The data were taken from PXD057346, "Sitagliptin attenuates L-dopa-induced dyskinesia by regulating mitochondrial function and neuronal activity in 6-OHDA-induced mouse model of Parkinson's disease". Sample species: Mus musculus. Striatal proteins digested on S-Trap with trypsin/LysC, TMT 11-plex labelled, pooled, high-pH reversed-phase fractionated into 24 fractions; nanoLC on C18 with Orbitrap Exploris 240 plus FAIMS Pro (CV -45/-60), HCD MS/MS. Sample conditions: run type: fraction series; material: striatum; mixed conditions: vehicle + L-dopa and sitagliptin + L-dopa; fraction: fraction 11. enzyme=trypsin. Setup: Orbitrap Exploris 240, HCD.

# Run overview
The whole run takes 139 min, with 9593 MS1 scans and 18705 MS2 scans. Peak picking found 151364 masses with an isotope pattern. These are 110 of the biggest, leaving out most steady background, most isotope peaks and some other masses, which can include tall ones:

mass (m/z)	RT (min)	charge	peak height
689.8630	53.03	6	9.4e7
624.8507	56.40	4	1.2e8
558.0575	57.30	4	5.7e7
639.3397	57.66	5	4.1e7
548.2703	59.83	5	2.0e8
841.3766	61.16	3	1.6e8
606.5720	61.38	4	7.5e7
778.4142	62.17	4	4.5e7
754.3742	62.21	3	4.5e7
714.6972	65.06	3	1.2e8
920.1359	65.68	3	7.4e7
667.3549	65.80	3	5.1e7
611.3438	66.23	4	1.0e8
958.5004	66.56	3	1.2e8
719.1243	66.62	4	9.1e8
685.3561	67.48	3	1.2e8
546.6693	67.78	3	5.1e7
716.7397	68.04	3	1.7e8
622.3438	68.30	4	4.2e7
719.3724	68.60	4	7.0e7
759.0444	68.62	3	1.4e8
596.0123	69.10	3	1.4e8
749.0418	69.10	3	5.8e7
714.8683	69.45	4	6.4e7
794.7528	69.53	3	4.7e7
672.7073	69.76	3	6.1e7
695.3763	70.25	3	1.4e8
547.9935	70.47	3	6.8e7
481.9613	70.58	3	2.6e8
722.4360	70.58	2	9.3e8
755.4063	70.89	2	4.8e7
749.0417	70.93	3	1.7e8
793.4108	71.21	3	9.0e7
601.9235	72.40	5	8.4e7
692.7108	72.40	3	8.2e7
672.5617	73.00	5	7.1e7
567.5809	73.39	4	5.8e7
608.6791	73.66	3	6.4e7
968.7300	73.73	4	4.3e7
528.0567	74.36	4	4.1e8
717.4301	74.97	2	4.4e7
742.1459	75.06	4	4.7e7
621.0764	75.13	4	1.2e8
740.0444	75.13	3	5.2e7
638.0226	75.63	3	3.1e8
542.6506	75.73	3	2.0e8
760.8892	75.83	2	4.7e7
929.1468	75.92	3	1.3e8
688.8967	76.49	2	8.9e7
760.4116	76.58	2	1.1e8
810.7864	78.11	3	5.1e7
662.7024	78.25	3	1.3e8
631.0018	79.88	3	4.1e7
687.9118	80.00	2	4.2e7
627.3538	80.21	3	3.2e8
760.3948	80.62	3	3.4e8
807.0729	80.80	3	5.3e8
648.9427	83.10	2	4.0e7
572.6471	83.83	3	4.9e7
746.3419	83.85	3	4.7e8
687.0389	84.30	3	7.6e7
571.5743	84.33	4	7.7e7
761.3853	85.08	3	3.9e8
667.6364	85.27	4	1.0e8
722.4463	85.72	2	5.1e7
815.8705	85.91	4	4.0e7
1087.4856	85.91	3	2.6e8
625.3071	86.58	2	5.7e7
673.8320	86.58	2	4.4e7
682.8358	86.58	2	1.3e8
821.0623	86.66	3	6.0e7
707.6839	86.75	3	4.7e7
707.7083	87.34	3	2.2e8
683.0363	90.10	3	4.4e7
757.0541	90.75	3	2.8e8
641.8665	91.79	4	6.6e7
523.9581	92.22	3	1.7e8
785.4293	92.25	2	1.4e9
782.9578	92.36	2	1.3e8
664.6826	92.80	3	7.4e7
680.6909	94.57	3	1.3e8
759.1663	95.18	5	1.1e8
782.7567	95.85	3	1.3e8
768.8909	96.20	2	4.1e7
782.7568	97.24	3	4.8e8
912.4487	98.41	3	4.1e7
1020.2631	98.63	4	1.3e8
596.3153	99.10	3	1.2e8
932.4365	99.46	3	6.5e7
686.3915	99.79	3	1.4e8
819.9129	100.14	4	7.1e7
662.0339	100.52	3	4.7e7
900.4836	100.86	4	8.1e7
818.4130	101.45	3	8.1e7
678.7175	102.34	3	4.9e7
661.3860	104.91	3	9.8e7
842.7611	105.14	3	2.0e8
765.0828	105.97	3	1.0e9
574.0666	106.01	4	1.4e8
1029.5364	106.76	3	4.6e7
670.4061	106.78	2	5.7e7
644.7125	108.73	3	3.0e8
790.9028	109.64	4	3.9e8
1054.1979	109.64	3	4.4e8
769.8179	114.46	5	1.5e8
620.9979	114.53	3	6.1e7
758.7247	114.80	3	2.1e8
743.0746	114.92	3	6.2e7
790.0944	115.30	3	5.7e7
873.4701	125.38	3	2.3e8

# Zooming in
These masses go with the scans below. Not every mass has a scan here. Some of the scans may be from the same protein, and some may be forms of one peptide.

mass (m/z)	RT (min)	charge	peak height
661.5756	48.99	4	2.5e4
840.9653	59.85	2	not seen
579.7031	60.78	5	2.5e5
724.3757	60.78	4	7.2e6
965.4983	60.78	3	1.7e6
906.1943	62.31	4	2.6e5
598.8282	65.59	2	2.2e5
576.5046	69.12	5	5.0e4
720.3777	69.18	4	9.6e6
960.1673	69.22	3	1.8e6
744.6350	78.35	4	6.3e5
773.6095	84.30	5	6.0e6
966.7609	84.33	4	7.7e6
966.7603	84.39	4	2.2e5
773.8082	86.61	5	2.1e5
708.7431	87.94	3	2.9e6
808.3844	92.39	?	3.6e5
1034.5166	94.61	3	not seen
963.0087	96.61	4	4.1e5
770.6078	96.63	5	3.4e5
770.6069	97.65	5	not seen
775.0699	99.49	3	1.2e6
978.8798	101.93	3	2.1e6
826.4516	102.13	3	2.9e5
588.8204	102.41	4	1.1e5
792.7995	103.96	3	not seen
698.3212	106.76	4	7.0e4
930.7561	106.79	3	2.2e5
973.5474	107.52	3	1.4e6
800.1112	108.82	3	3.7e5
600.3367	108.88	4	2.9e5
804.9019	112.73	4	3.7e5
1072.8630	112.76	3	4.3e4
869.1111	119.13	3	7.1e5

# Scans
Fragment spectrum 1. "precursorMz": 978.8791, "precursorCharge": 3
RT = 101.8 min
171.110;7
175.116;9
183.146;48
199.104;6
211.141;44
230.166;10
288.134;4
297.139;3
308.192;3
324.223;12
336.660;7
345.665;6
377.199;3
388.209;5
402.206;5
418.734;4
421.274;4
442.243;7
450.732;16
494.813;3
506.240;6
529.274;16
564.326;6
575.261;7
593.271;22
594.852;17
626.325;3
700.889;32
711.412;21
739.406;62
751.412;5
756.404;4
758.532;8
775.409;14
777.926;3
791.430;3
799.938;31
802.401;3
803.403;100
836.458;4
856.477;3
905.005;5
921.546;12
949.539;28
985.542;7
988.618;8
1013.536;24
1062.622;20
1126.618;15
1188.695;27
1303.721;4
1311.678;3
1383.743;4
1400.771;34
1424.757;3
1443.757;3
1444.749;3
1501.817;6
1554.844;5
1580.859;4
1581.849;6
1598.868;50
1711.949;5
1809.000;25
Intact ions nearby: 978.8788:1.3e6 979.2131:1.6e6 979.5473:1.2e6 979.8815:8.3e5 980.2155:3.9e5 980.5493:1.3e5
Sequence: [+229.1629]-M[+15.9949]ESPIPILPLPTPDAETEK[+229.1629]LIR [confident, 99%]
From: Septin-5 (Septin5, Q9Z2Q6)
Assignments:
171.110,int(PT-CO)
175.116,y1
183.146,int(PI-CO)
199.104,int(PT)
211.141,int(PI)
230.166,tag ion
308.192,int(PIP)
324.223,int(IPI)
377.199,b1
421.274,int(PIPI)
442.243,b2-CH4SO
494.813,y6++
506.240,b2
529.274,b3-CH4SO
575.261,b3-H2O
593.271,b3
594.852,y8++
626.325,b4-CH4SO
700.889,y10++
739.406,b5-CH4SO
751.412,y11++
758.532,y4
775.409,a5
791.430,y12-NH3++
799.938,y12++
803.403,b5
836.458,b6-CH4SO
856.477,y13++
905.005,y14++
949.539,b7-CH4SO
985.542,a7
988.618,y6
1013.536,b7
1062.622,b8-CH4SO
1126.618,b8
1188.695,y8
1303.721,y9
1383.743,y10-NH3
1400.771,y10
1501.817,y11
1580.859,y12-H2O
1581.849,y12-NH3
1598.868,y12
1711.949,y13
1809.000,y14

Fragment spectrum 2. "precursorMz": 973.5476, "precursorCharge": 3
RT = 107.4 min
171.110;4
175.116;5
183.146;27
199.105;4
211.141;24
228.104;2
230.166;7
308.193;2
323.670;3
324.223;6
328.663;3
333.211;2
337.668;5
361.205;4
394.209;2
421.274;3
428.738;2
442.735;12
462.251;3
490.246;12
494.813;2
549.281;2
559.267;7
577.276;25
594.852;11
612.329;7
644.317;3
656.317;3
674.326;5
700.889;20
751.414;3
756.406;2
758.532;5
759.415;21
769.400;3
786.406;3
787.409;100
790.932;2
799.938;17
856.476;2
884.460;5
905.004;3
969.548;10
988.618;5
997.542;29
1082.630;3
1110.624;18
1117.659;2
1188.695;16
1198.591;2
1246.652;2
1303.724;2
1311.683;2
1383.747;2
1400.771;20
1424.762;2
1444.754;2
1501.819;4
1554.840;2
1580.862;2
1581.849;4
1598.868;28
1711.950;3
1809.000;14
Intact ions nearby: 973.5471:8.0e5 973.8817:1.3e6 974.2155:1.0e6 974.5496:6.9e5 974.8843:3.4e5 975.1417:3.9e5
Relative to scan 1, the neutral mass is about 15.99 Da lighter. Recurring here: scan 1's y11, y11++, y12, y12++, y13, y13++, y14 and y14++. Moved by the same mass: scan 1's b1 to 361.205, b2 to 490.246, b3 to 577.276, b5 to 787.409, b7 to 997.542.
Sequence: [+229.1629]-MESPIPILPLPTPDAETEK[+229.1629]LIR [confident, 99%]
From: Septin-5 (Septin5, Q9Z2Q6)
Assignments:
171.110,int(PT-CO)
175.116,y1
183.146,int(PI-CO)
199.105,int(PT)
211.141,int(PI)
230.166,tag ion
308.193,int(PIP)
324.223,int(IPI)
333.211,a1
361.205,b1
421.274,int(PIPI)
462.251,a2
490.246,b2
494.813,y6++
549.281,a3
559.267,b3-H2O
577.276,b3
594.852,y8++
656.317,b4-H2O
674.326,b4
700.889,y10++
751.414,y11++
758.532,y4
759.415,a5
769.400,b5-H2O
787.409,b5
790.932,y12-H2O++
799.938,y12++
856.476,y13++
884.460,b6
905.004,y14++
969.548,a7
988.618,y6
997.542,b7
1082.630,a8
1110.624,b8
1117.659,y7
1188.695,y8
1303.724,y9
1383.747,y10-NH3
1400.771,y10
1501.819,y11
1580.862,y12-H2O
1581.849,y12-NH3
1598.868,y12
1711.950,y13
1809.000,y14

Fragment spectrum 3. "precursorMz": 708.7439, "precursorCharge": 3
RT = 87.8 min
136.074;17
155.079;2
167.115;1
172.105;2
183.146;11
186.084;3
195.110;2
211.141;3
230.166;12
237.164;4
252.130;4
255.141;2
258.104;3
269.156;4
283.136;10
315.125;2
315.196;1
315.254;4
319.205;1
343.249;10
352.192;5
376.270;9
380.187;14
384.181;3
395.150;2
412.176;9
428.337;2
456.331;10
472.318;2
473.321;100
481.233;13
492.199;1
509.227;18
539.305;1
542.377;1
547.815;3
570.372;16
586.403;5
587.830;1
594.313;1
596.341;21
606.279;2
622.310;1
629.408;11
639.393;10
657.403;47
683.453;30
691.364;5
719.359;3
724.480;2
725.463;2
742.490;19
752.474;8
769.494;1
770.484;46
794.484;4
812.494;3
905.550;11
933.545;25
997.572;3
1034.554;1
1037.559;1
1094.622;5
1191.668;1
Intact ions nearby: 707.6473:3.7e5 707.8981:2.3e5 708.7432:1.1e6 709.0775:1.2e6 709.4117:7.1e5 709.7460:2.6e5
Sequence: [+229.1629]-LINSLYPPGQEPIPK[+229.1629] [confident, 99%]
From: Transgelin-3 (Tagln3, Q9R1Q8)
Assignments:
136.074,immonium Y
155.079,int(PG)
167.115,int(PP-CO)
183.146,int(PI-CO)
186.084,int(GQ)
195.110,int(PP)
211.141,int(PI)
230.166,tag ion
237.164,y2++
252.130,int(PPG)
258.104,int(QE)
283.136,int(PGQ)
315.125,int(GQE)
315.254,a1
343.249,b1
376.270,y1
380.187,int(PPGQ)
412.176,int(PGQE)
428.337,a2
456.331,b2
473.321,y2
509.227,int(PPGQE)
539.305,y8-NH3++
542.377,a3
547.815,y8++
570.372,b3
586.403,y3
587.830,y9-NH3++
596.341,y9++
606.279,int(PPGQEP)
622.310,int(PGQEPI)
629.408,a4
639.393,b4-H2O
657.403,b4
683.453,y4
742.490,a5
752.474,b5-H2O
770.484,b5
794.484,y5-H2O
812.494,y5
905.550,a6
933.545,b6
997.572,y7
1094.622,y8
1191.668,y9

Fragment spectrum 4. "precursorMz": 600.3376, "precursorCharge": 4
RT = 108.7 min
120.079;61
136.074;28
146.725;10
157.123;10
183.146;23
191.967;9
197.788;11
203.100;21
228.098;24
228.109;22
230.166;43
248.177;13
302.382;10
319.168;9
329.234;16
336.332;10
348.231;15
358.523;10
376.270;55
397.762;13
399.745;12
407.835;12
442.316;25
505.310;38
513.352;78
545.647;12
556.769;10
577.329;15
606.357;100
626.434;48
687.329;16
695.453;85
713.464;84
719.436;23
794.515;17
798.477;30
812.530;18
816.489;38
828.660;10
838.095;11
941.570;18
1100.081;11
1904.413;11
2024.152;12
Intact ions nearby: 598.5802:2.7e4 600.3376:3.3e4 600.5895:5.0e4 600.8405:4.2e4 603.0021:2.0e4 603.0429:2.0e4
Sequence: [+229.1629]-VLALSVETEYTFPLTEK[+229.1629] [confident, 99%]
From: Large ribosomal subunit protein uL10 (Rplp0, P14869)
Assignments:
120.079,immonium F
136.074,immonium Y
230.166,tag ion
329.234,b1
376.270,y1
399.745,y5-H2O++
442.316,b2
505.310,y2
513.352,b3
606.357,y3
626.434,b4
695.453,b5-H2O
713.464,b5
719.436,y4
794.515,b6-H2O
798.477,y5-H2O
812.530,b6
816.489,y5
941.570,b7

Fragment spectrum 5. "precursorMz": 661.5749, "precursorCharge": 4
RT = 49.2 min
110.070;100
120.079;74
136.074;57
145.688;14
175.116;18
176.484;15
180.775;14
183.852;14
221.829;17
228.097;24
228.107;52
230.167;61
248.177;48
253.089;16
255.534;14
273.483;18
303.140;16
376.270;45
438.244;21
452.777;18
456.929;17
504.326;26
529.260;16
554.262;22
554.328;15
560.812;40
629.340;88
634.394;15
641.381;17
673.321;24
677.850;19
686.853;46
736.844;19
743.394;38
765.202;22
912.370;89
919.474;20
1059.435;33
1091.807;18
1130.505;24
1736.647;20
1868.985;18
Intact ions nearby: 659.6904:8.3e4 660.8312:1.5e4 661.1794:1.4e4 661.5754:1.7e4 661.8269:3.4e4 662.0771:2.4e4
Sequence: YRYAQDDFVLDHSEC[+57.0215]RVLK[+229.1629] [confident, 99%]
From: Serine/threonine-protein kinase DCLK2 (Dclk2, Q6PGN3)
Assignments:
110.070,immonium H
120.079,immonium F
136.074,immonium Y
230.167,tag ion
253.089,int(DH)
303.140,b2-NH3
376.270,y1
452.777,y5++
554.262,b4
560.812,y7++
629.340,y8++
677.850,y9-H2O++
686.853,y9++
743.394,y10++
912.370,b7
1059.435,b8

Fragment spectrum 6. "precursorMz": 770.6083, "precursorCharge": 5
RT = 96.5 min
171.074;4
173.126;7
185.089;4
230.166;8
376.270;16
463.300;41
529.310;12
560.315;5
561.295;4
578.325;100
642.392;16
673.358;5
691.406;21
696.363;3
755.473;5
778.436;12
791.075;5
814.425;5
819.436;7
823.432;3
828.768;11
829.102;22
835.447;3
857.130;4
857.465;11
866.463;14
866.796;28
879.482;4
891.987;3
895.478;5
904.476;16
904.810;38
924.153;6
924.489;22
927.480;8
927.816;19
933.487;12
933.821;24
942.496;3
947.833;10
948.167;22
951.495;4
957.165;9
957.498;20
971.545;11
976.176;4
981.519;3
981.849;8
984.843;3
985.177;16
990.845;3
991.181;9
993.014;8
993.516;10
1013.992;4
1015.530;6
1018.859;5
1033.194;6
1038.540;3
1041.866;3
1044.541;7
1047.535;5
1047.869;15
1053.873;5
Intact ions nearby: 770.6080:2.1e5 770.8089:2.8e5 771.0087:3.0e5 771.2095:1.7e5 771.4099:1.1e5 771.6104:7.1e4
Sequence: [+229.1629]-GLEILTDMSRPVQLSDRETLLNSATTSLN[+0.9840]SK[+229.1629] [confident, 99%]
From: T-complex protein 1 subunit delta (Cct4, P80315)
Assignments:
230.166,tag ion
376.270,y1
463.300,y2
529.310,b3
560.315,y3-H2O
561.295,y3-NH3
578.325,y3
642.392,b4
673.358,b10++
691.406,y4
755.473,b5
778.436,y5
791.075,b19+++
828.768,b20+++
829.102,b20+++ isotope
835.447,b13++
866.463,b21+++
866.796,b21+++ isotope
879.482,y6
891.987,b14++
904.476,b22+++
904.810,b22+++ isotope
924.489,y15-NH3++
933.487,b23+++
933.821,b23+++ isotope
957.165,b24+++
957.498,b24+++ isotope
971.545,b7
990.845,b25+++
991.181,b25+++ isotope
993.014,b16++
993.516,b16++ isotope

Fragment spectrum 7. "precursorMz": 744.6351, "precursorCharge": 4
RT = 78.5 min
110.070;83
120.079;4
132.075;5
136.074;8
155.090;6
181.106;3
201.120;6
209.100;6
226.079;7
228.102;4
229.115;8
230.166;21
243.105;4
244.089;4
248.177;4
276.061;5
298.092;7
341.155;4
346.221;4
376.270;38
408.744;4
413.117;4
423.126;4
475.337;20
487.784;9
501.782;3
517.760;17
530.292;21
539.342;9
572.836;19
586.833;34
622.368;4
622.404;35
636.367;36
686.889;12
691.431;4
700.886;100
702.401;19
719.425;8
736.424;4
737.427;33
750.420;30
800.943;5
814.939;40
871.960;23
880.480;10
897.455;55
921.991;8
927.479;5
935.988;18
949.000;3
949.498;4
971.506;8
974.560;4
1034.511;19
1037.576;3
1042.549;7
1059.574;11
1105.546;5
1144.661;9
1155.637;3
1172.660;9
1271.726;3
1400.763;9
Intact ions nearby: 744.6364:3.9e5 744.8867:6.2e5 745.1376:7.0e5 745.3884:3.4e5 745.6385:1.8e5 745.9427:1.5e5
Sequence: [+229.1629]-GRLYPWGIVEVENQAHC[+57.0215]DFVK[+229.1629] [confident, 99%]
From: Septin-5 (Septin5, Q9Z2Q6)
Assignments:
110.070,immonium H
120.079,immonium F
136.074,immonium Y
181.106,int(AH-CO)
201.120,int(VE-CO)
209.100,int(AH)
226.079,int(EN-H2O)
229.115,int(VE)
230.166,tag ion
243.105,int(NQ)
244.089,int(EN)
276.061,int(C[+57.0215]D)
298.092,int(HC[+57.0215])
341.155,int(PWG)
376.270,y1
408.744,b5++
413.117,int(HC[+57.0215]D)
423.126,int(C[+57.0215]DF)
475.337,y2
501.782,b6++
517.760,y6++
530.292,b7++
539.342,b3-NH3
586.833,b8++
622.404,y3
636.367,b9++
691.431,a4
700.886,b10++
702.401,b4-NH3
719.425,b4
737.427,y4
750.420,b11++
814.939,b12++
871.960,b13++
897.455,y5
927.479,b14-NH3++
935.988,b14++
971.506,b15++
1034.511,y6
1042.549,b7-NH3
1059.574,b7
1105.546,y7
1144.661,a8
1155.637,b8-NH3
1172.660,b8
1271.726,b9
1400.763,b10

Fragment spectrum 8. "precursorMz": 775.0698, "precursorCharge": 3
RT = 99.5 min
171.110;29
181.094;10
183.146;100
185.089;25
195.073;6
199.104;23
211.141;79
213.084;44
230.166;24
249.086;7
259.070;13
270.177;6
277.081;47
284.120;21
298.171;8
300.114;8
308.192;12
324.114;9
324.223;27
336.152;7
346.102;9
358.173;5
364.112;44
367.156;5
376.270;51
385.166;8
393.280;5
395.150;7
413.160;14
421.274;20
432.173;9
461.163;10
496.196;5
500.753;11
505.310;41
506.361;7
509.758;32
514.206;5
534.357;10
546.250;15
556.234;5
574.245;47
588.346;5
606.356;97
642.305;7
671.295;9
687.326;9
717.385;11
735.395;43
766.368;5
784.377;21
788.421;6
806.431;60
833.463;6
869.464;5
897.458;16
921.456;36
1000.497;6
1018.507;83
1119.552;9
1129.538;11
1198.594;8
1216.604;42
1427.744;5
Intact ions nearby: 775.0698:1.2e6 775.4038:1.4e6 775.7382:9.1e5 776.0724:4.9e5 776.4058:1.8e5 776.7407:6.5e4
Sequence: M[+15.9949]ESPIPILPLPTPDAETEK[+229.1629] [confident, 99%]
From: Septin-5 (Septin5, Q9Z2Q6)
Assignments:
171.110,int(PT-CO)
181.094,int(PT-H2O)
183.146,int(PI-CO)
185.089,int(SP)
199.104,int(PT)
211.141,int(PI)
213.084,b2-CH4SO
230.166,tag ion
249.086,a2
259.070,b2-H2O
277.081,b2
284.120,int(PDA)
298.171,int(SPI)
300.114,b3-CH4SO
308.192,int(PIP)
324.223,int(IPI)
346.102,b3-H2O
364.112,b3
376.270,y1
385.166,int(TPDA)
413.160,int(PDAE)
421.274,int(PIPI)
461.163,b4
500.753,y7-H2O++
505.310,y2
509.758,y7++
514.206,int(PDAET)
534.357,int(PIPIL)
546.250,a5
556.234,b5-H2O
574.245,b5
588.346,y3-H2O
606.356,y3
671.295,b6
717.385,y4-H2O
735.395,y4
766.368,b7-H2O
784.377,b7
788.421,y5-H2O
806.431,y5
833.463,b8-CH4SO
869.464,a8
897.458,b8
921.456,y6
1000.497,y7-H2O
1018.507,y7
1119.552,y8
1198.594,y9-H2O
1216.604,y9

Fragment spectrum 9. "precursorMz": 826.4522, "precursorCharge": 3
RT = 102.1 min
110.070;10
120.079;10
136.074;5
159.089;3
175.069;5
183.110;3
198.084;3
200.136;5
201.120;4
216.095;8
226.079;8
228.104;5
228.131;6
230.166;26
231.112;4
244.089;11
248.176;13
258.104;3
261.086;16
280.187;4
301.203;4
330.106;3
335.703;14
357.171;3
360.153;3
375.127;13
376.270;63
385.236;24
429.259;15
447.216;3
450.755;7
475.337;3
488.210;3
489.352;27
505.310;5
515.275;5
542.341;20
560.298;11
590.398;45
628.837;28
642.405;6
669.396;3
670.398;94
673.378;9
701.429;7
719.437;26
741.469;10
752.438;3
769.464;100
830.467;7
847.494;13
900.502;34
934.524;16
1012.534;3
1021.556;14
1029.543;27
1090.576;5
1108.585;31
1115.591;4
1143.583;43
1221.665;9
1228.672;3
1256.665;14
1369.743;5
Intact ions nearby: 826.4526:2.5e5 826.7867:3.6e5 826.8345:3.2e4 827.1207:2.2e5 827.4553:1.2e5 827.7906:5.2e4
Sequence: [+229.1629]-AQLQVMENLISSSQETIK[+229.1629] [confident, 99%]
From: Inhibitory synaptic factor 2A (Insyn2a, Q3USH1)
Assignments:
175.069,int(SS)
183.110,int(IS-H2O)
198.084,int(SQ-H2O)
200.136,int(QV-CO)
201.120,int(IS)
216.095,int(SQ)
226.079,int(EN-H2O)
228.131,int(QV)
230.166,tag ion
231.112,int(VM)
244.089,int(EN)
258.104,int(QE)
261.086,int(ME)
301.203,b1
357.171,int(ENL)
360.153,int(VME)
375.127,int(MEN)
376.270,y1
429.259,b2
488.210,int(QVME)
489.352,y2
542.341,b3
590.398,y3
642.405,a4
670.398,b4
701.429,y4-H2O
719.437,y4
741.469,a5
752.438,b5-NH3
769.464,b5
830.467,y5-NH3
847.494,y5
900.502,b6
934.524,y6
1021.556,y7
1029.543,b7
1090.576,y8-H2O
1108.585,y8
1115.591,a8
1143.583,b8
1221.665,y9
1228.672,a9
1256.665,b9
1369.743,b10

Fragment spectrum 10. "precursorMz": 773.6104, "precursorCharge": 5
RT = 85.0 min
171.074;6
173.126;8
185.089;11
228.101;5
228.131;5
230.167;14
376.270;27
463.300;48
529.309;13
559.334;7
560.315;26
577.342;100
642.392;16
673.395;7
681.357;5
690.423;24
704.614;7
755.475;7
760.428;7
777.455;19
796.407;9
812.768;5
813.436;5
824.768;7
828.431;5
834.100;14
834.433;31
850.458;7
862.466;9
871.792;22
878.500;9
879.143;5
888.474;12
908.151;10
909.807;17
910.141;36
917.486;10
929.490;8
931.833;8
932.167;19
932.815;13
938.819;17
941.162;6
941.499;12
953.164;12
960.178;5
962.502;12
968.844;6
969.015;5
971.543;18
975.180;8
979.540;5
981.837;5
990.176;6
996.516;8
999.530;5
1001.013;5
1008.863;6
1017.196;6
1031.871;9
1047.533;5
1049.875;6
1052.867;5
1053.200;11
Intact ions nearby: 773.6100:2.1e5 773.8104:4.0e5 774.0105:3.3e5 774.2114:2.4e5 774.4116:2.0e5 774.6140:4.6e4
Relative to scan 6, this peptide measures about 15.01 Da heavier. Shared peaks include scan 6's b3, b4, b5, b7, y1 and y2.
Sequence: [+229.1629]-GLEILTDM[+15.9949]SRPVQLSDRETLLNSATTSLNSK[+229.1629] [confident, 99%]
From: T-complex protein 1 subunit delta (Cct4, P80315)
Assignments:
228.131,int(VQ)
230.167,tag ion
376.270,y1
463.300,y2
529.309,b3
559.334,y3-H2O
560.315,y3-NH3
577.342,y3
642.392,b4
673.395,y4-NH3
681.357,b10++
690.423,y4
755.475,b5
760.428,y5-NH3
777.455,y5
796.407,b19+++
834.100,b20+++
834.433,b13-H2O++
871.792,b21+++
878.500,y6
909.807,b22+++
910.141,b22+++ isotope
938.819,b23+++
962.502,b24+++
971.543,b7
979.540,y7
1001.013,b16++

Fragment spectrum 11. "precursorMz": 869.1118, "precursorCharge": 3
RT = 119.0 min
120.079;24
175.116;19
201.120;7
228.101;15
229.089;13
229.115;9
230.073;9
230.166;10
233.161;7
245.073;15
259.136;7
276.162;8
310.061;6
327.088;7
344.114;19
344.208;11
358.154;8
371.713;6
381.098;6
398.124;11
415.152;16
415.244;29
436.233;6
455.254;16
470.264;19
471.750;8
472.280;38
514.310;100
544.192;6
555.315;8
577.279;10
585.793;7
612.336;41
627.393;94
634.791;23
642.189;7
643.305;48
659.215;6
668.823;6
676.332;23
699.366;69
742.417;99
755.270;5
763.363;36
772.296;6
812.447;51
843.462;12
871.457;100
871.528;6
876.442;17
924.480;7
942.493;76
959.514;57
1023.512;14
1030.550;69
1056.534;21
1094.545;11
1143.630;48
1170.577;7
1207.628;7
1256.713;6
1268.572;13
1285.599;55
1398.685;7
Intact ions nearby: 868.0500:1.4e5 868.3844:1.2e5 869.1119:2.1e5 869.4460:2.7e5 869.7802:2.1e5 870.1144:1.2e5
Sequence: [+229.1629]-NAVLDEANNDILAFLSGM[+15.9949]PVTR [confident, 99%]
From: Diacylglycerol lipase-alpha (Dagla, Q6WQJ1)
Assignments:
120.079,immonium F
175.116,y1
201.120,int(LS)
229.089,int(NN)
229.115,int(LD)
230.073,int(ND)
230.166,tag ion
245.073,int(DE)
259.136,y2-NH3
276.162,y2
344.114,int(NND)
344.208,b1
358.154,int(LDE)
415.152,int(ANND)
415.244,b2
455.254,y4-NH3
472.280,y4
514.310,b3
555.315,y5-CH4SO
612.336,y6-CH4SO
627.393,b4
676.332,y6
699.366,y7-CH4SO
742.417,b5
763.363,y7
812.447,y8-CH4SO
843.462,a6
871.457,b6
876.442,y8
924.480,b7-H2O
942.493,b7
959.514,y9-CH4SO
1023.512,y9
1030.550,y10-CH4SO
1056.534,b8
1094.545,y10
1143.630,y11-CH4SO
1170.577,b9
1207.628,y11
1256.713,y12-CH4SO
1268.572,b10-NH3
1285.599,b10
1398.685,b11

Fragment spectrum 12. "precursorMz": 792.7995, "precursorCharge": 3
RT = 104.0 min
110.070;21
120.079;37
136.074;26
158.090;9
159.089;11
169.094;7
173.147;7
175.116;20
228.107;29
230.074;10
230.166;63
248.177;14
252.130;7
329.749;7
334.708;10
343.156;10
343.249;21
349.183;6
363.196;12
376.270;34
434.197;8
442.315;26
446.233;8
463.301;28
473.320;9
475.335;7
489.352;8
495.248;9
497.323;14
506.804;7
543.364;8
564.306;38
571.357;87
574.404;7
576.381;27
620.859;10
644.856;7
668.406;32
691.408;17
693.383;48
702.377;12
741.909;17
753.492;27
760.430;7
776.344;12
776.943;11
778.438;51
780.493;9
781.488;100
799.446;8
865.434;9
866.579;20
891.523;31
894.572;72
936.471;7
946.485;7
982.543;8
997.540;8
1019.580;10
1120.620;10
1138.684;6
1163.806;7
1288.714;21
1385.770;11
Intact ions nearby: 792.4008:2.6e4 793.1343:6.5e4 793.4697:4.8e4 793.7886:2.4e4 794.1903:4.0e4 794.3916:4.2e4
Sequence: [+229.1629]-IVEPLLPPPATQISDLSK[+229.1629] [confident, 99%]
From: Protein Jumonji (Jarid2, Q62315)
Assignments:
169.094,int(PA)
230.166,tag ion
343.249,b1
363.196,int(PPPA)
376.270,y1
442.315,b2
463.301,y2
495.248,int(PPATQ)
543.364,a3
571.357,b3
576.381,y3
644.856,y10++
668.406,b4
691.408,y4
693.383,y11++
741.909,y12++
753.492,a5
760.430,y5-H2O
778.438,y5
781.488,b5
866.579,a6
891.523,y6
894.572,b6
1019.580,y7
1120.620,y8
1288.714,y10
1385.770,y11

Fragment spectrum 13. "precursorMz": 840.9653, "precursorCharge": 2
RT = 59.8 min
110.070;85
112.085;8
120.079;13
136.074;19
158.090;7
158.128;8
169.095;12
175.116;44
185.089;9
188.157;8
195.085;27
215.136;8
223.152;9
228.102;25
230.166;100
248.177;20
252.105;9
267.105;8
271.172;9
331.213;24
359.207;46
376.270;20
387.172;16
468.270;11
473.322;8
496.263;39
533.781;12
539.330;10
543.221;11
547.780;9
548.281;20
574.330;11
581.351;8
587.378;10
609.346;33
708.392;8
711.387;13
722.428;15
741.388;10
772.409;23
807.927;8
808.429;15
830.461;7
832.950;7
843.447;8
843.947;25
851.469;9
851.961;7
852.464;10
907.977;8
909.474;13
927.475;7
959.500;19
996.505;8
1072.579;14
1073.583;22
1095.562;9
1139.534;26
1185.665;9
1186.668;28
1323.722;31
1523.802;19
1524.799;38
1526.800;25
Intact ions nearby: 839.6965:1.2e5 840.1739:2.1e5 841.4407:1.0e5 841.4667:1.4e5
Sequence: [+229.1629]-EHLIENEVSILR [confident, 99%]
From: Serine/threonine-protein kinase DCLK2 (Dclk2, Q6PGN3)
Assignments:
110.070,immonium H
112.085,immonium R-NH3
158.090,y1-NH3
175.116,y1
230.166,tag ion
271.172,y2-NH3
331.213,a1
359.207,b1
468.270,a2
496.263,b2
547.780,b7++
581.351,a3
587.378,y5
609.346,b3
722.428,b4
830.461,y7
851.469,b5
959.500,y8
1072.579,y9
1185.665,y10

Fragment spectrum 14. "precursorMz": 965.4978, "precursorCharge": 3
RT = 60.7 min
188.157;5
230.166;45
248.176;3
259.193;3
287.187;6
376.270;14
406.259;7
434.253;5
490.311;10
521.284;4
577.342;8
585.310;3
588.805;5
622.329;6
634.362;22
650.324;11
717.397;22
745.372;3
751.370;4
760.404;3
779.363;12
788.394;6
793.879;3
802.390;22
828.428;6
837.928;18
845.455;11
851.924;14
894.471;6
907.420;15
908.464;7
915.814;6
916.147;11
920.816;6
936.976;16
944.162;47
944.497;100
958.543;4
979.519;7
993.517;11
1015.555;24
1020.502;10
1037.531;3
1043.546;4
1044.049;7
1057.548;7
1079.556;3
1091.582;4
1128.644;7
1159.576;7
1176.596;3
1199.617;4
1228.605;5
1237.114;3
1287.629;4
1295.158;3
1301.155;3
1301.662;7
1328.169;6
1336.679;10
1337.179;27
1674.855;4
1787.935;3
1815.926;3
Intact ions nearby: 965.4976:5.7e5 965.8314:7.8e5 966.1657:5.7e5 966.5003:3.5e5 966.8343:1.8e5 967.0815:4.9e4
Sequence: [+229.1629]-GFSEEQLRQGQNVIGLQM[+15.9949]GSNK[+229.1629] [confident, 99%]
From: Transgelin-3 (Tagln3, Q9R1Q8)
Assignments:
230.166,tag ion
259.193,a1
287.187,b1
376.270,y1
406.259,a2
434.253,b2
490.311,y2
521.284,b3
577.342,y3
588.805,b8++
622.329,a4
634.362,y4
650.324,b4
717.397,y5-CH4SO
745.372,b11++
751.370,a5
779.363,b5
793.879,b12-NH3++
802.390,b12++
845.455,y6-CH4SO
851.924,b13++
907.420,b6
908.464,b14++
936.976,b15++
944.162,precursor-CH4SO+++
944.497,precursor-CH4SO+++ isotope
958.543,y7-CH4SO
993.517,b16++
1015.555,y8-CH4SO
1020.502,b7
1057.548,b17++
1079.556,y8
1128.644,y9-CH4SO
1159.576,b19++
1176.596,b8
1287.629,b9-NH3
1787.935,a14
1815.926,b14

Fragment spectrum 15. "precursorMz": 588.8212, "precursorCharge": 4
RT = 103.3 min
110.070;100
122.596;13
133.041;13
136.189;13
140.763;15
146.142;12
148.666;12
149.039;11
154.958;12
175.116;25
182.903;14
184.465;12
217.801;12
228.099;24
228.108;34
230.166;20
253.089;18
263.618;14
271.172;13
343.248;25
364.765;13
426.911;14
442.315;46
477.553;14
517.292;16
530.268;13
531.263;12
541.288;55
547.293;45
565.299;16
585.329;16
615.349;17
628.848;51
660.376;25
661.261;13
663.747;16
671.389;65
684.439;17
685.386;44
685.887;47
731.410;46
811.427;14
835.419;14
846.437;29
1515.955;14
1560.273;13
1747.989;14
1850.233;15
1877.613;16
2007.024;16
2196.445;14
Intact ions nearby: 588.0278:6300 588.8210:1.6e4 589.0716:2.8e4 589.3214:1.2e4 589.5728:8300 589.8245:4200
Sequence: [+229.1629]-LVIEEAERSIHDALC[+57.0215]VIR [confident, 99%]
From: T-complex protein 1 subunit delta (Cct4, P80315)
Assignments:
110.070,immonium H
133.041,immonium C(cam)
175.116,y1
230.166,tag ion
253.089,int(HD)
271.172,y2-NH3
343.248,b1
442.315,b2
530.268,y4-NH3
541.288,b12+++
547.293,y4
585.329,b8++
628.848,b9++
660.376,y5
684.439,b4
685.386,b10++
685.887,b10++ isotope
731.410,y6
811.427,b12++
846.437,y7

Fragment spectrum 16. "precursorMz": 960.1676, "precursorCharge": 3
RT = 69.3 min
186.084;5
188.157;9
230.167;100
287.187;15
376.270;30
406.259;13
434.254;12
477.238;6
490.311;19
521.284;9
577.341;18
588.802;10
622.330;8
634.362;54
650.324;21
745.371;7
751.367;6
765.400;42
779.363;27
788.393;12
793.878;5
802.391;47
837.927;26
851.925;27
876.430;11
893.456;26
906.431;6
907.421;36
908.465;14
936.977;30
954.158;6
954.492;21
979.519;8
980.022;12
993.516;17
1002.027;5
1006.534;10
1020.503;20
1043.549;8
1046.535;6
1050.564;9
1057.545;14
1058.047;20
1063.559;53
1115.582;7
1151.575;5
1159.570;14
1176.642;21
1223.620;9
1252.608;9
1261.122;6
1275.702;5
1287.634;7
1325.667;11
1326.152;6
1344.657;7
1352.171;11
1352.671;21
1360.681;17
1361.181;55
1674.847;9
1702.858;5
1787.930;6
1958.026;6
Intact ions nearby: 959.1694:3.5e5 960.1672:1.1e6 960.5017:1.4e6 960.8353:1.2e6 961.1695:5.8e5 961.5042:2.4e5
Against scan 14, the neutral mass is about 15.99 Da lighter. Shared peaks include scan 14's b14++, b15++, b16++, b17++, y1, y2, y3 and y4. Moved by the same mass, divided by the ion's charge: scan 14's b19++ to 1151.575, y8 to 1063.559.
Sequence: [+229.1629]-GFSEEQLRQGQNVIGLQMGSNK[+229.1629] [confident, 99%]
From: Transgelin-3 (Tagln3, Q9R1Q8)
Assignments:
186.084,int(QG)
230.167,tag ion
287.187,b1
376.270,y1
406.259,a2
434.254,b2
490.311,y2
521.284,b3
577.341,y3
588.802,b8++
622.330,a4
634.362,y4
650.324,b4
745.371,b11++
751.367,a5
765.400,y5
779.363,b5
793.878,b12-NH3++
802.391,b12++
851.925,b13++
876.430,y6-NH3
893.456,y6
907.421,b6
908.465,b14++
936.977,b15++
954.158,precursor-H2O+++
954.492,precursor-NH3+++
993.516,b16++
1006.534,y7
1020.503,b7
1046.535,y8-NH3
1050.564,y17++
1057.545,b17++
1058.047,b17++ isotope
1063.559,y8
1151.575,b19++
1159.570,b8-NH3
1176.642,y9
1275.702,y10
1287.634,b9-NH3
1344.657,b10-NH3
1674.847,a13
1702.858,b13

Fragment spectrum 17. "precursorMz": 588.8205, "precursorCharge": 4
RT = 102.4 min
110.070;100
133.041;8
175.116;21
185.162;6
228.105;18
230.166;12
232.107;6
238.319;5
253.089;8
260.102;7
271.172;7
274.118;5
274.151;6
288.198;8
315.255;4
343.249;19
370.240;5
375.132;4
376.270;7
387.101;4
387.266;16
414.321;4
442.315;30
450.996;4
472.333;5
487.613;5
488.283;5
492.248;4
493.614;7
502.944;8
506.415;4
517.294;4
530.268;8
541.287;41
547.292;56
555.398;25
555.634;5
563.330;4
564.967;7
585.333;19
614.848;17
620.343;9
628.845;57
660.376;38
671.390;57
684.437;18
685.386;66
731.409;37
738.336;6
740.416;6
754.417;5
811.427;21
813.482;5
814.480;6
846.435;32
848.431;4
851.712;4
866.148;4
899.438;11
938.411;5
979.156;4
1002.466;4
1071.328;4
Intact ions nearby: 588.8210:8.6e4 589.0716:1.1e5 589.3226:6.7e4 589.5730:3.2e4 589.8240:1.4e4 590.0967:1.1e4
Same precursor as scan 15. The peaks in common include that scan's b10++, b12++, b12+++, y1, y4, y5, y6 and y7.
Sequence: [+229.1629]-LVIEEAERSIHDALC[+57.0215]VIR [confident, 99%]
From: T-complex protein 1 subunit delta (Cct4, P80315)
Assignments:
110.070,immonium H
133.041,immonium C(cam)
175.116,y1
230.166,tag ion
232.107,int(C[+57.0215]V-CO)
253.089,int(HD)
260.102,int(C[+57.0215]V)
271.172,y2-NH3
274.118,int(LC[+57.0215])
274.151,y4++
288.198,y2
315.255,a1
343.249,b1
370.240,y3-NH3
387.266,y3
414.321,a2
442.315,b2
492.248,y8++
502.944,b11+++
530.268,y4-NH3
541.287,b12+++
547.292,y4
555.398,b3
564.967,b13+++
585.333,b8++
628.845,b9++
660.376,y5
684.437,b4
685.386,b10++
731.409,y6
811.427,b12++
813.482,b5
846.435,y7
899.438,y15++

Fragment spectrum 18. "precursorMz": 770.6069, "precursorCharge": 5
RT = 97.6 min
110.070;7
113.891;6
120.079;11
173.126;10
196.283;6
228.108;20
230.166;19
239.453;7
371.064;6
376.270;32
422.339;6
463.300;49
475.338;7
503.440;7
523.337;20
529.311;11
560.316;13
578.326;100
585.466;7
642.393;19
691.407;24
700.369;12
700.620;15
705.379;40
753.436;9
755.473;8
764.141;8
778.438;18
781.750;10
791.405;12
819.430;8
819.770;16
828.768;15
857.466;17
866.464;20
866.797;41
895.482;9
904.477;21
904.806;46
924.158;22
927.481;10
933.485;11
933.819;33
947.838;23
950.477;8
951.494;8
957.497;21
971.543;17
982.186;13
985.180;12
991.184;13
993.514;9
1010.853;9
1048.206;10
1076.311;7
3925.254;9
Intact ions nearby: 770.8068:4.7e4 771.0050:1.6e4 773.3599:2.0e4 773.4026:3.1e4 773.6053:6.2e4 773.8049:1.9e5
The same precursor as scan 6. Shared peaks include scan 6's b21+++, b22+++, b23+++, y1, y2, y3, y4 and y5.
Sequence: [+229.1629]-GLEILTDMSRPVQLSDRETLLNSATTSLN[+0.9840]SK[+229.1629] [fairly confident, 90%]
From: T-complex protein 1 subunit delta (Cct4, P80315)
Assignments:
230.166,tag ion
376.270,y1
463.300,y2
529.311,b3
560.316,y3-H2O
578.326,y3
642.393,b4
691.407,y4
755.473,b5
778.438,y5
828.768,b20+++
866.464,b21+++
866.797,b21+++ isotope
904.477,b22+++
904.806,b22+++ isotope
933.485,b23+++
933.819,b23+++ isotope
971.543,b7

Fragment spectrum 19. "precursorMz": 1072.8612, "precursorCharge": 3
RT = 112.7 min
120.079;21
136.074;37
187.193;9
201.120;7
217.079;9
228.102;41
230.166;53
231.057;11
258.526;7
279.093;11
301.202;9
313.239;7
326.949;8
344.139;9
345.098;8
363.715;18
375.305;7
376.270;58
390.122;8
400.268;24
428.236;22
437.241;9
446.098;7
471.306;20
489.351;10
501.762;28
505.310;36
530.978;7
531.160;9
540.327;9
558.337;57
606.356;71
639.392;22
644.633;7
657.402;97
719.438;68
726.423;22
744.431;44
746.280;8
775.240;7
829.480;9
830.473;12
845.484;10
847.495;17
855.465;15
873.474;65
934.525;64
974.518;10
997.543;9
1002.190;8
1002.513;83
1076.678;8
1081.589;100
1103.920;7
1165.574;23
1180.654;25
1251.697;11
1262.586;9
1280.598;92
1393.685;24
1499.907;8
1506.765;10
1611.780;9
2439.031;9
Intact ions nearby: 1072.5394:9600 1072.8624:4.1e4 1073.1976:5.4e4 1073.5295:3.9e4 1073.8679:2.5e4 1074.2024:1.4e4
Sequence: [+229.1629]-AVASVSEEYDLLDDGGDAVFSQLTEK[+229.1629] [confident, 99%]
From: 3'-5' RNA helicase YTHDC2 (Ythdc2, B2RR83)
Assignments:
120.079,immonium F
136.074,immonium Y
217.079,int(SE)
230.166,tag ion
231.057,int(DD)
279.093,int(YD)
301.202,b1
344.139,int(LDD)
345.098,int(DDGG)
376.270,y1
400.268,b2
471.306,b3
505.310,y2
540.327,b4-H2O
558.337,b4
606.356,y3
639.392,b5-H2O
657.402,b5
719.438,y4
726.423,b6-H2O
744.431,b6
829.480,y5-H2O
830.473,y5-NH3
845.484,a7
847.495,y5
855.465,b7-H2O
873.474,b7
934.525,y6
974.518,a8
1002.513,b8
1081.589,y7
1165.574,b9
1180.654,y8
1251.697,y9
1262.586,b10-H2O
1280.598,b10
1393.685,b11
1506.765,b12

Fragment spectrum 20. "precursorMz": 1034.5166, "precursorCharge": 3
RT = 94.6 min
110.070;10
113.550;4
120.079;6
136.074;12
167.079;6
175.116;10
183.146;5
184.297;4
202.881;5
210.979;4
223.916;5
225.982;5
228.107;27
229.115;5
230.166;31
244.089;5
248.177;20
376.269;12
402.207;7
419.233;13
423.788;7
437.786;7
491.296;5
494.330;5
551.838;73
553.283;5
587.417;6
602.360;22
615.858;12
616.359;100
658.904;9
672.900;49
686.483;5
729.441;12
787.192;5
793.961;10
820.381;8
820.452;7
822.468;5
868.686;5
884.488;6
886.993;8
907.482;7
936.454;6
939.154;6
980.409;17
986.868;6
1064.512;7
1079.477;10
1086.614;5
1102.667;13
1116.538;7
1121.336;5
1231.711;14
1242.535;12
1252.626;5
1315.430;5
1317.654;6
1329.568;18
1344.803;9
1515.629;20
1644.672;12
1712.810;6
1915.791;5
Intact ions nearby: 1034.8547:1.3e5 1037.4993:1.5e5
Sequence: [+229.1629]-K[+229.1629]VTSLDELLEGESYVC[+57.0215]ASNEPFR [confident, 99%]
From: Serine/threonine-protein kinase DCLK2 (Dclk2, Q6PGN3)
Assignments:
120.079,immonium F
136.074,immonium Y
175.116,y1
229.115,int(LD)
230.166,tag ion
244.089,int(NE)
402.207,y3-NH3
419.233,y3
437.786,b4++
494.330,b5++
551.838,b6++
587.417,b1
616.359,b7++
672.900,b8++
686.483,b2
729.441,b9++
793.961,b10++
820.381,y7
822.468,b11++
886.993,b12++
980.409,y8
1079.477,y9
1102.667,b6
1231.711,b7
1242.535,y10
1329.568,y11
1344.803,b8
1515.629,y13
1644.672,y14

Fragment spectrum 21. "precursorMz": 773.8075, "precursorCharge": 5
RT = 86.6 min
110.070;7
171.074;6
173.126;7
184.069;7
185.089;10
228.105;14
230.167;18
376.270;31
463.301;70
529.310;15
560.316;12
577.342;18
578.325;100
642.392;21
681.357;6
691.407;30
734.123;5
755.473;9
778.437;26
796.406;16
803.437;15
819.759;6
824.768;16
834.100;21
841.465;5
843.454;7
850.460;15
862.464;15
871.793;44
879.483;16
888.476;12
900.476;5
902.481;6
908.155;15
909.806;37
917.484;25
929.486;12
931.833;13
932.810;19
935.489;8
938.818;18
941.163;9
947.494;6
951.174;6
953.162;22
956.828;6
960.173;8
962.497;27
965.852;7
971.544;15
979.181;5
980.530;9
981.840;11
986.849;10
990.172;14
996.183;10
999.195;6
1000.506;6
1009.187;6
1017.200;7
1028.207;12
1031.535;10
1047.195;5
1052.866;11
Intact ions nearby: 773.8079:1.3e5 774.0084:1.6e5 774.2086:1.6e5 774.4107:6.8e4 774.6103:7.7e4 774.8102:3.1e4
Relative to scan 10, this peptide measures about 0.99 Da heavier. Shared peaks include that scan's b19+++, b20+++, b21+++, b22+++, b23+++, b24+++, y1 and y2. Shifted by that mass: that scan's y3 to 578.325, y4 to 691.407, y5 to 778.437, y6 to 879.483, y7 to 980.530.
Sequence: [+229.1629]-GLEILTDM[+15.9949]SRPVQLSDRETLLNSATTSLN[+0.9840]SK[+229.1629] [confident, 98%]
From: T-complex protein 1 subunit delta (Cct4, P80315)
Assignments:
230.167,tag ion
376.270,y1
463.301,y2
529.310,b3
560.316,y3-H2O
578.325,y3
642.392,b4
681.357,b10++
691.407,y4
755.473,b5
778.437,y5
796.406,b19+++
834.100,b20+++
862.464,y6-NH3
871.793,b21+++
879.483,y6
909.806,b22+++
938.818,b23+++
962.497,b24+++
971.544,b7
980.530,y7
996.183,b25+++

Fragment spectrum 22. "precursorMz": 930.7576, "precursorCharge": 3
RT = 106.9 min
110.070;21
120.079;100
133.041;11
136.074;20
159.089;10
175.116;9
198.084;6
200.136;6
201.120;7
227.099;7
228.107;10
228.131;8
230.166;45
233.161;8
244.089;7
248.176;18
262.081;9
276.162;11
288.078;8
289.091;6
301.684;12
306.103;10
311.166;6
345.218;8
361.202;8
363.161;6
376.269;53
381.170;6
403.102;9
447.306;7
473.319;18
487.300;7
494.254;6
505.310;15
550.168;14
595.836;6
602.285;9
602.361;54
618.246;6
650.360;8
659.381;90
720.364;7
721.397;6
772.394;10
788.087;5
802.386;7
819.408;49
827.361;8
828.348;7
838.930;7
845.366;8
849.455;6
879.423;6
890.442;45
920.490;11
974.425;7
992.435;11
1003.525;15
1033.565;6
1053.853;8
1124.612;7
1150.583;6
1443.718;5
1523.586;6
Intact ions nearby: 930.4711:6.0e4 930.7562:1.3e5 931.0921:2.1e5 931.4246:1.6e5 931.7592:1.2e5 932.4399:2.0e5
Sequence: QVTC[+57.0215]LQDFFGDDDVFIAC[+57.0215]GPEK[+229.1629] [fairly confident, 90%]
From: Serine/threonine-protein kinase DCLK2 (Dclk2, Q6PGN3)
Assignments:
120.079,immonium F
133.041,immonium C(cam)
200.136,a2
201.120,int(VT)
227.099,int(PE)
228.131,b2
230.166,tag ion
244.089,int(QD)
262.081,int(TC[+57.0215])
288.078,int(GDD)
289.091,int(AC[+57.0215]G)
301.684,y3++
311.166,b3-H2O
376.269,y1
403.102,int(GDDD)
487.300,y2-H2O
505.310,y2
602.285,b5
602.361,y3
659.381,y4
802.386,y5-NH3
819.408,y5
827.361,b7-H2O
828.348,b7-NH3
845.366,b7
890.442,y6
974.425,b8-H2O
992.435,b8
1003.525,y7
1150.583,y8
1523.586,b13-H2O

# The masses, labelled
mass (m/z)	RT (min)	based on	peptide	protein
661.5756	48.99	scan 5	YRYAQDDFVLDHSEC[+57.0215]RVLK[+229.1629]	Dclk2
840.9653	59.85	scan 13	[+229.1629]-EHLIENEVSILR	Dclk2
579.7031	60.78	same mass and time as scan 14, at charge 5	[+229.1629]-GFSEEQLRQGQNVIGLQM[+15.9949]GSNK[+229.1629]	Tagln3
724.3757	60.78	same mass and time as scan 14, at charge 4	[+229.1629]-GFSEEQLRQGQNVIGLQM[+15.9949]GSNK[+229.1629]	Tagln3
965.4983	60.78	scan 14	[+229.1629]-GFSEEQLRQGQNVIGLQM[+15.9949]GSNK[+229.1629]	Tagln3
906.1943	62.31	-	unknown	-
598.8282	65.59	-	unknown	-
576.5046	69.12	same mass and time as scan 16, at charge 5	[+229.1629]-GFSEEQLRQGQNVIGLQMGSNK[+229.1629]	Tagln3
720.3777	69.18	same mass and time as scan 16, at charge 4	[+229.1629]-GFSEEQLRQGQNVIGLQMGSNK[+229.1629]	Tagln3
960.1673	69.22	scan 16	[+229.1629]-GFSEEQLRQGQNVIGLQMGSNK[+229.1629]	Tagln3
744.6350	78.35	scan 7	[+229.1629]-GRLYPWGIVEVENQAHC[+57.0215]DFVK[+229.1629]	Septin5
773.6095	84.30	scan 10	[+229.1629]-GLEILTDM[+15.9949]SRPVQLSDRETLLNSATTSLNSK[+229.1629]	Cct4
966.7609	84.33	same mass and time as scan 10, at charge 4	[+229.1629]-GLEILTDM[+15.9949]SRPVQLSDRETLLNSATTSLNSK[+229.1629]	Cct4
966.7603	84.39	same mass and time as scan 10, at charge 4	[+229.1629]-GLEILTDM[+15.9949]SRPVQLSDRETLLNSATTSLNSK[+229.1629]	Cct4
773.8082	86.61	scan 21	[+229.1629]-GLEILTDM[+15.9949]SRPVQLSDRETLLNSATTSLN[+0.9840]SK[+229.1629]	Cct4
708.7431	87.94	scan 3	[+229.1629]-LINSLYPPGQEPIPK[+229.1629]	Tagln3
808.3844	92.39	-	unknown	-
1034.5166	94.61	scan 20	[+229.1629]-K[+229.1629]VTSLDELLEGESYVC[+57.0215]ASNEPFR	Dclk2
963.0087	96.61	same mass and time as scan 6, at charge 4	[+229.1629]-GLEILTDMSRPVQLSDRETLLNSATTSLN[+0.9840]SK[+229.1629]	Cct4
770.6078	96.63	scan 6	[+229.1629]-GLEILTDMSRPVQLSDRETLLNSATTSLN[+0.9840]SK[+229.1629]	Cct4
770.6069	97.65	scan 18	[+229.1629]-GLEILTDMSRPVQLSDRETLLNSATTSLN[+0.9840]SK[+229.1629]	Cct4
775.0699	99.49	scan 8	M[+15.9949]ESPIPILPLPTPDAETEK[+229.1629]	Septin5
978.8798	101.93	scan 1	[+229.1629]-M[+15.9949]ESPIPILPLPTPDAETEK[+229.1629]LIR	Septin5
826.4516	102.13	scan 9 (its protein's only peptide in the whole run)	[+229.1629]-AQLQVMENLISSSQETIK[+229.1629]	Insyn2a (rests on one peptide)
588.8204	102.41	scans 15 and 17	[+229.1629]-LVIEEAERSIHDALC[+57.0215]VIR	Cct4
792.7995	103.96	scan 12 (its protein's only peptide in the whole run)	[+229.1629]-IVEPLLPPPATQISDLSK[+229.1629]	Jarid2 (rests on one peptide)
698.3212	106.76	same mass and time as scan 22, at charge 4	QVTC[+57.0215]LQDFFGDDDVFIAC[+57.0215]GPEK[+229.1629]	Dclk2
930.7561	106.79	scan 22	QVTC[+57.0215]LQDFFGDDDVFIAC[+57.0215]GPEK[+229.1629]	Dclk2
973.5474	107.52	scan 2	[+229.1629]-MESPIPILPLPTPDAETEK[+229.1629]LIR	Septin5
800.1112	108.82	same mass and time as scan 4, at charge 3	[+229.1629]-VLALSVETEYTFPLTEK[+229.1629]	Rplp0
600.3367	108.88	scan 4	[+229.1629]-VLALSVETEYTFPLTEK[+229.1629]	Rplp0
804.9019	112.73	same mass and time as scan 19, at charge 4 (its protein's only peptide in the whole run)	[+229.1629]-AVASVSEEYDLLDDGGDAVFSQLTEK[+229.1629]	Ythdc2 (rests on one peptide)
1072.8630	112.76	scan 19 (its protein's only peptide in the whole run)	[+229.1629]-AVASVSEEYDLLDDGGDAVFSQLTEK[+229.1629]	Ythdc2 (rests on one peptide)
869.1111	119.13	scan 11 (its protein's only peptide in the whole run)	[+229.1629]-NAVLDEANNDILAFLSGM[+15.9949]PVTR	Dagla (rests on one peptide)

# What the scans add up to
- Scans 1, 2, 7 and 8: 3 peptides of Septin-5 (Septin5, Q9Z2Q6). These scans cover residues 262-282 and 325-346 of its 369 residues.
- Scans 3, 14 and 16: 2 peptides of Transgelin-3 (Tagln3, Q9R1Q8). These scans cover residues 65-79 and 161-182 of its 199 residues.
- Scans 5, 13, 20 and 22: 4 peptides of Serine/threonine-protein kinase DCLK2 (Dclk2, Q6PGN3). These scans cover residues 131-153, 251-291 and 433-444 of its 756 residues.
- Scans 6, 10, 15, 17, 18 and 21: 2 peptides of T-complex protein 1 subunit delta (Cct4, P80315). These scans cover residues 144-174 and 396-413 of its 539 residues.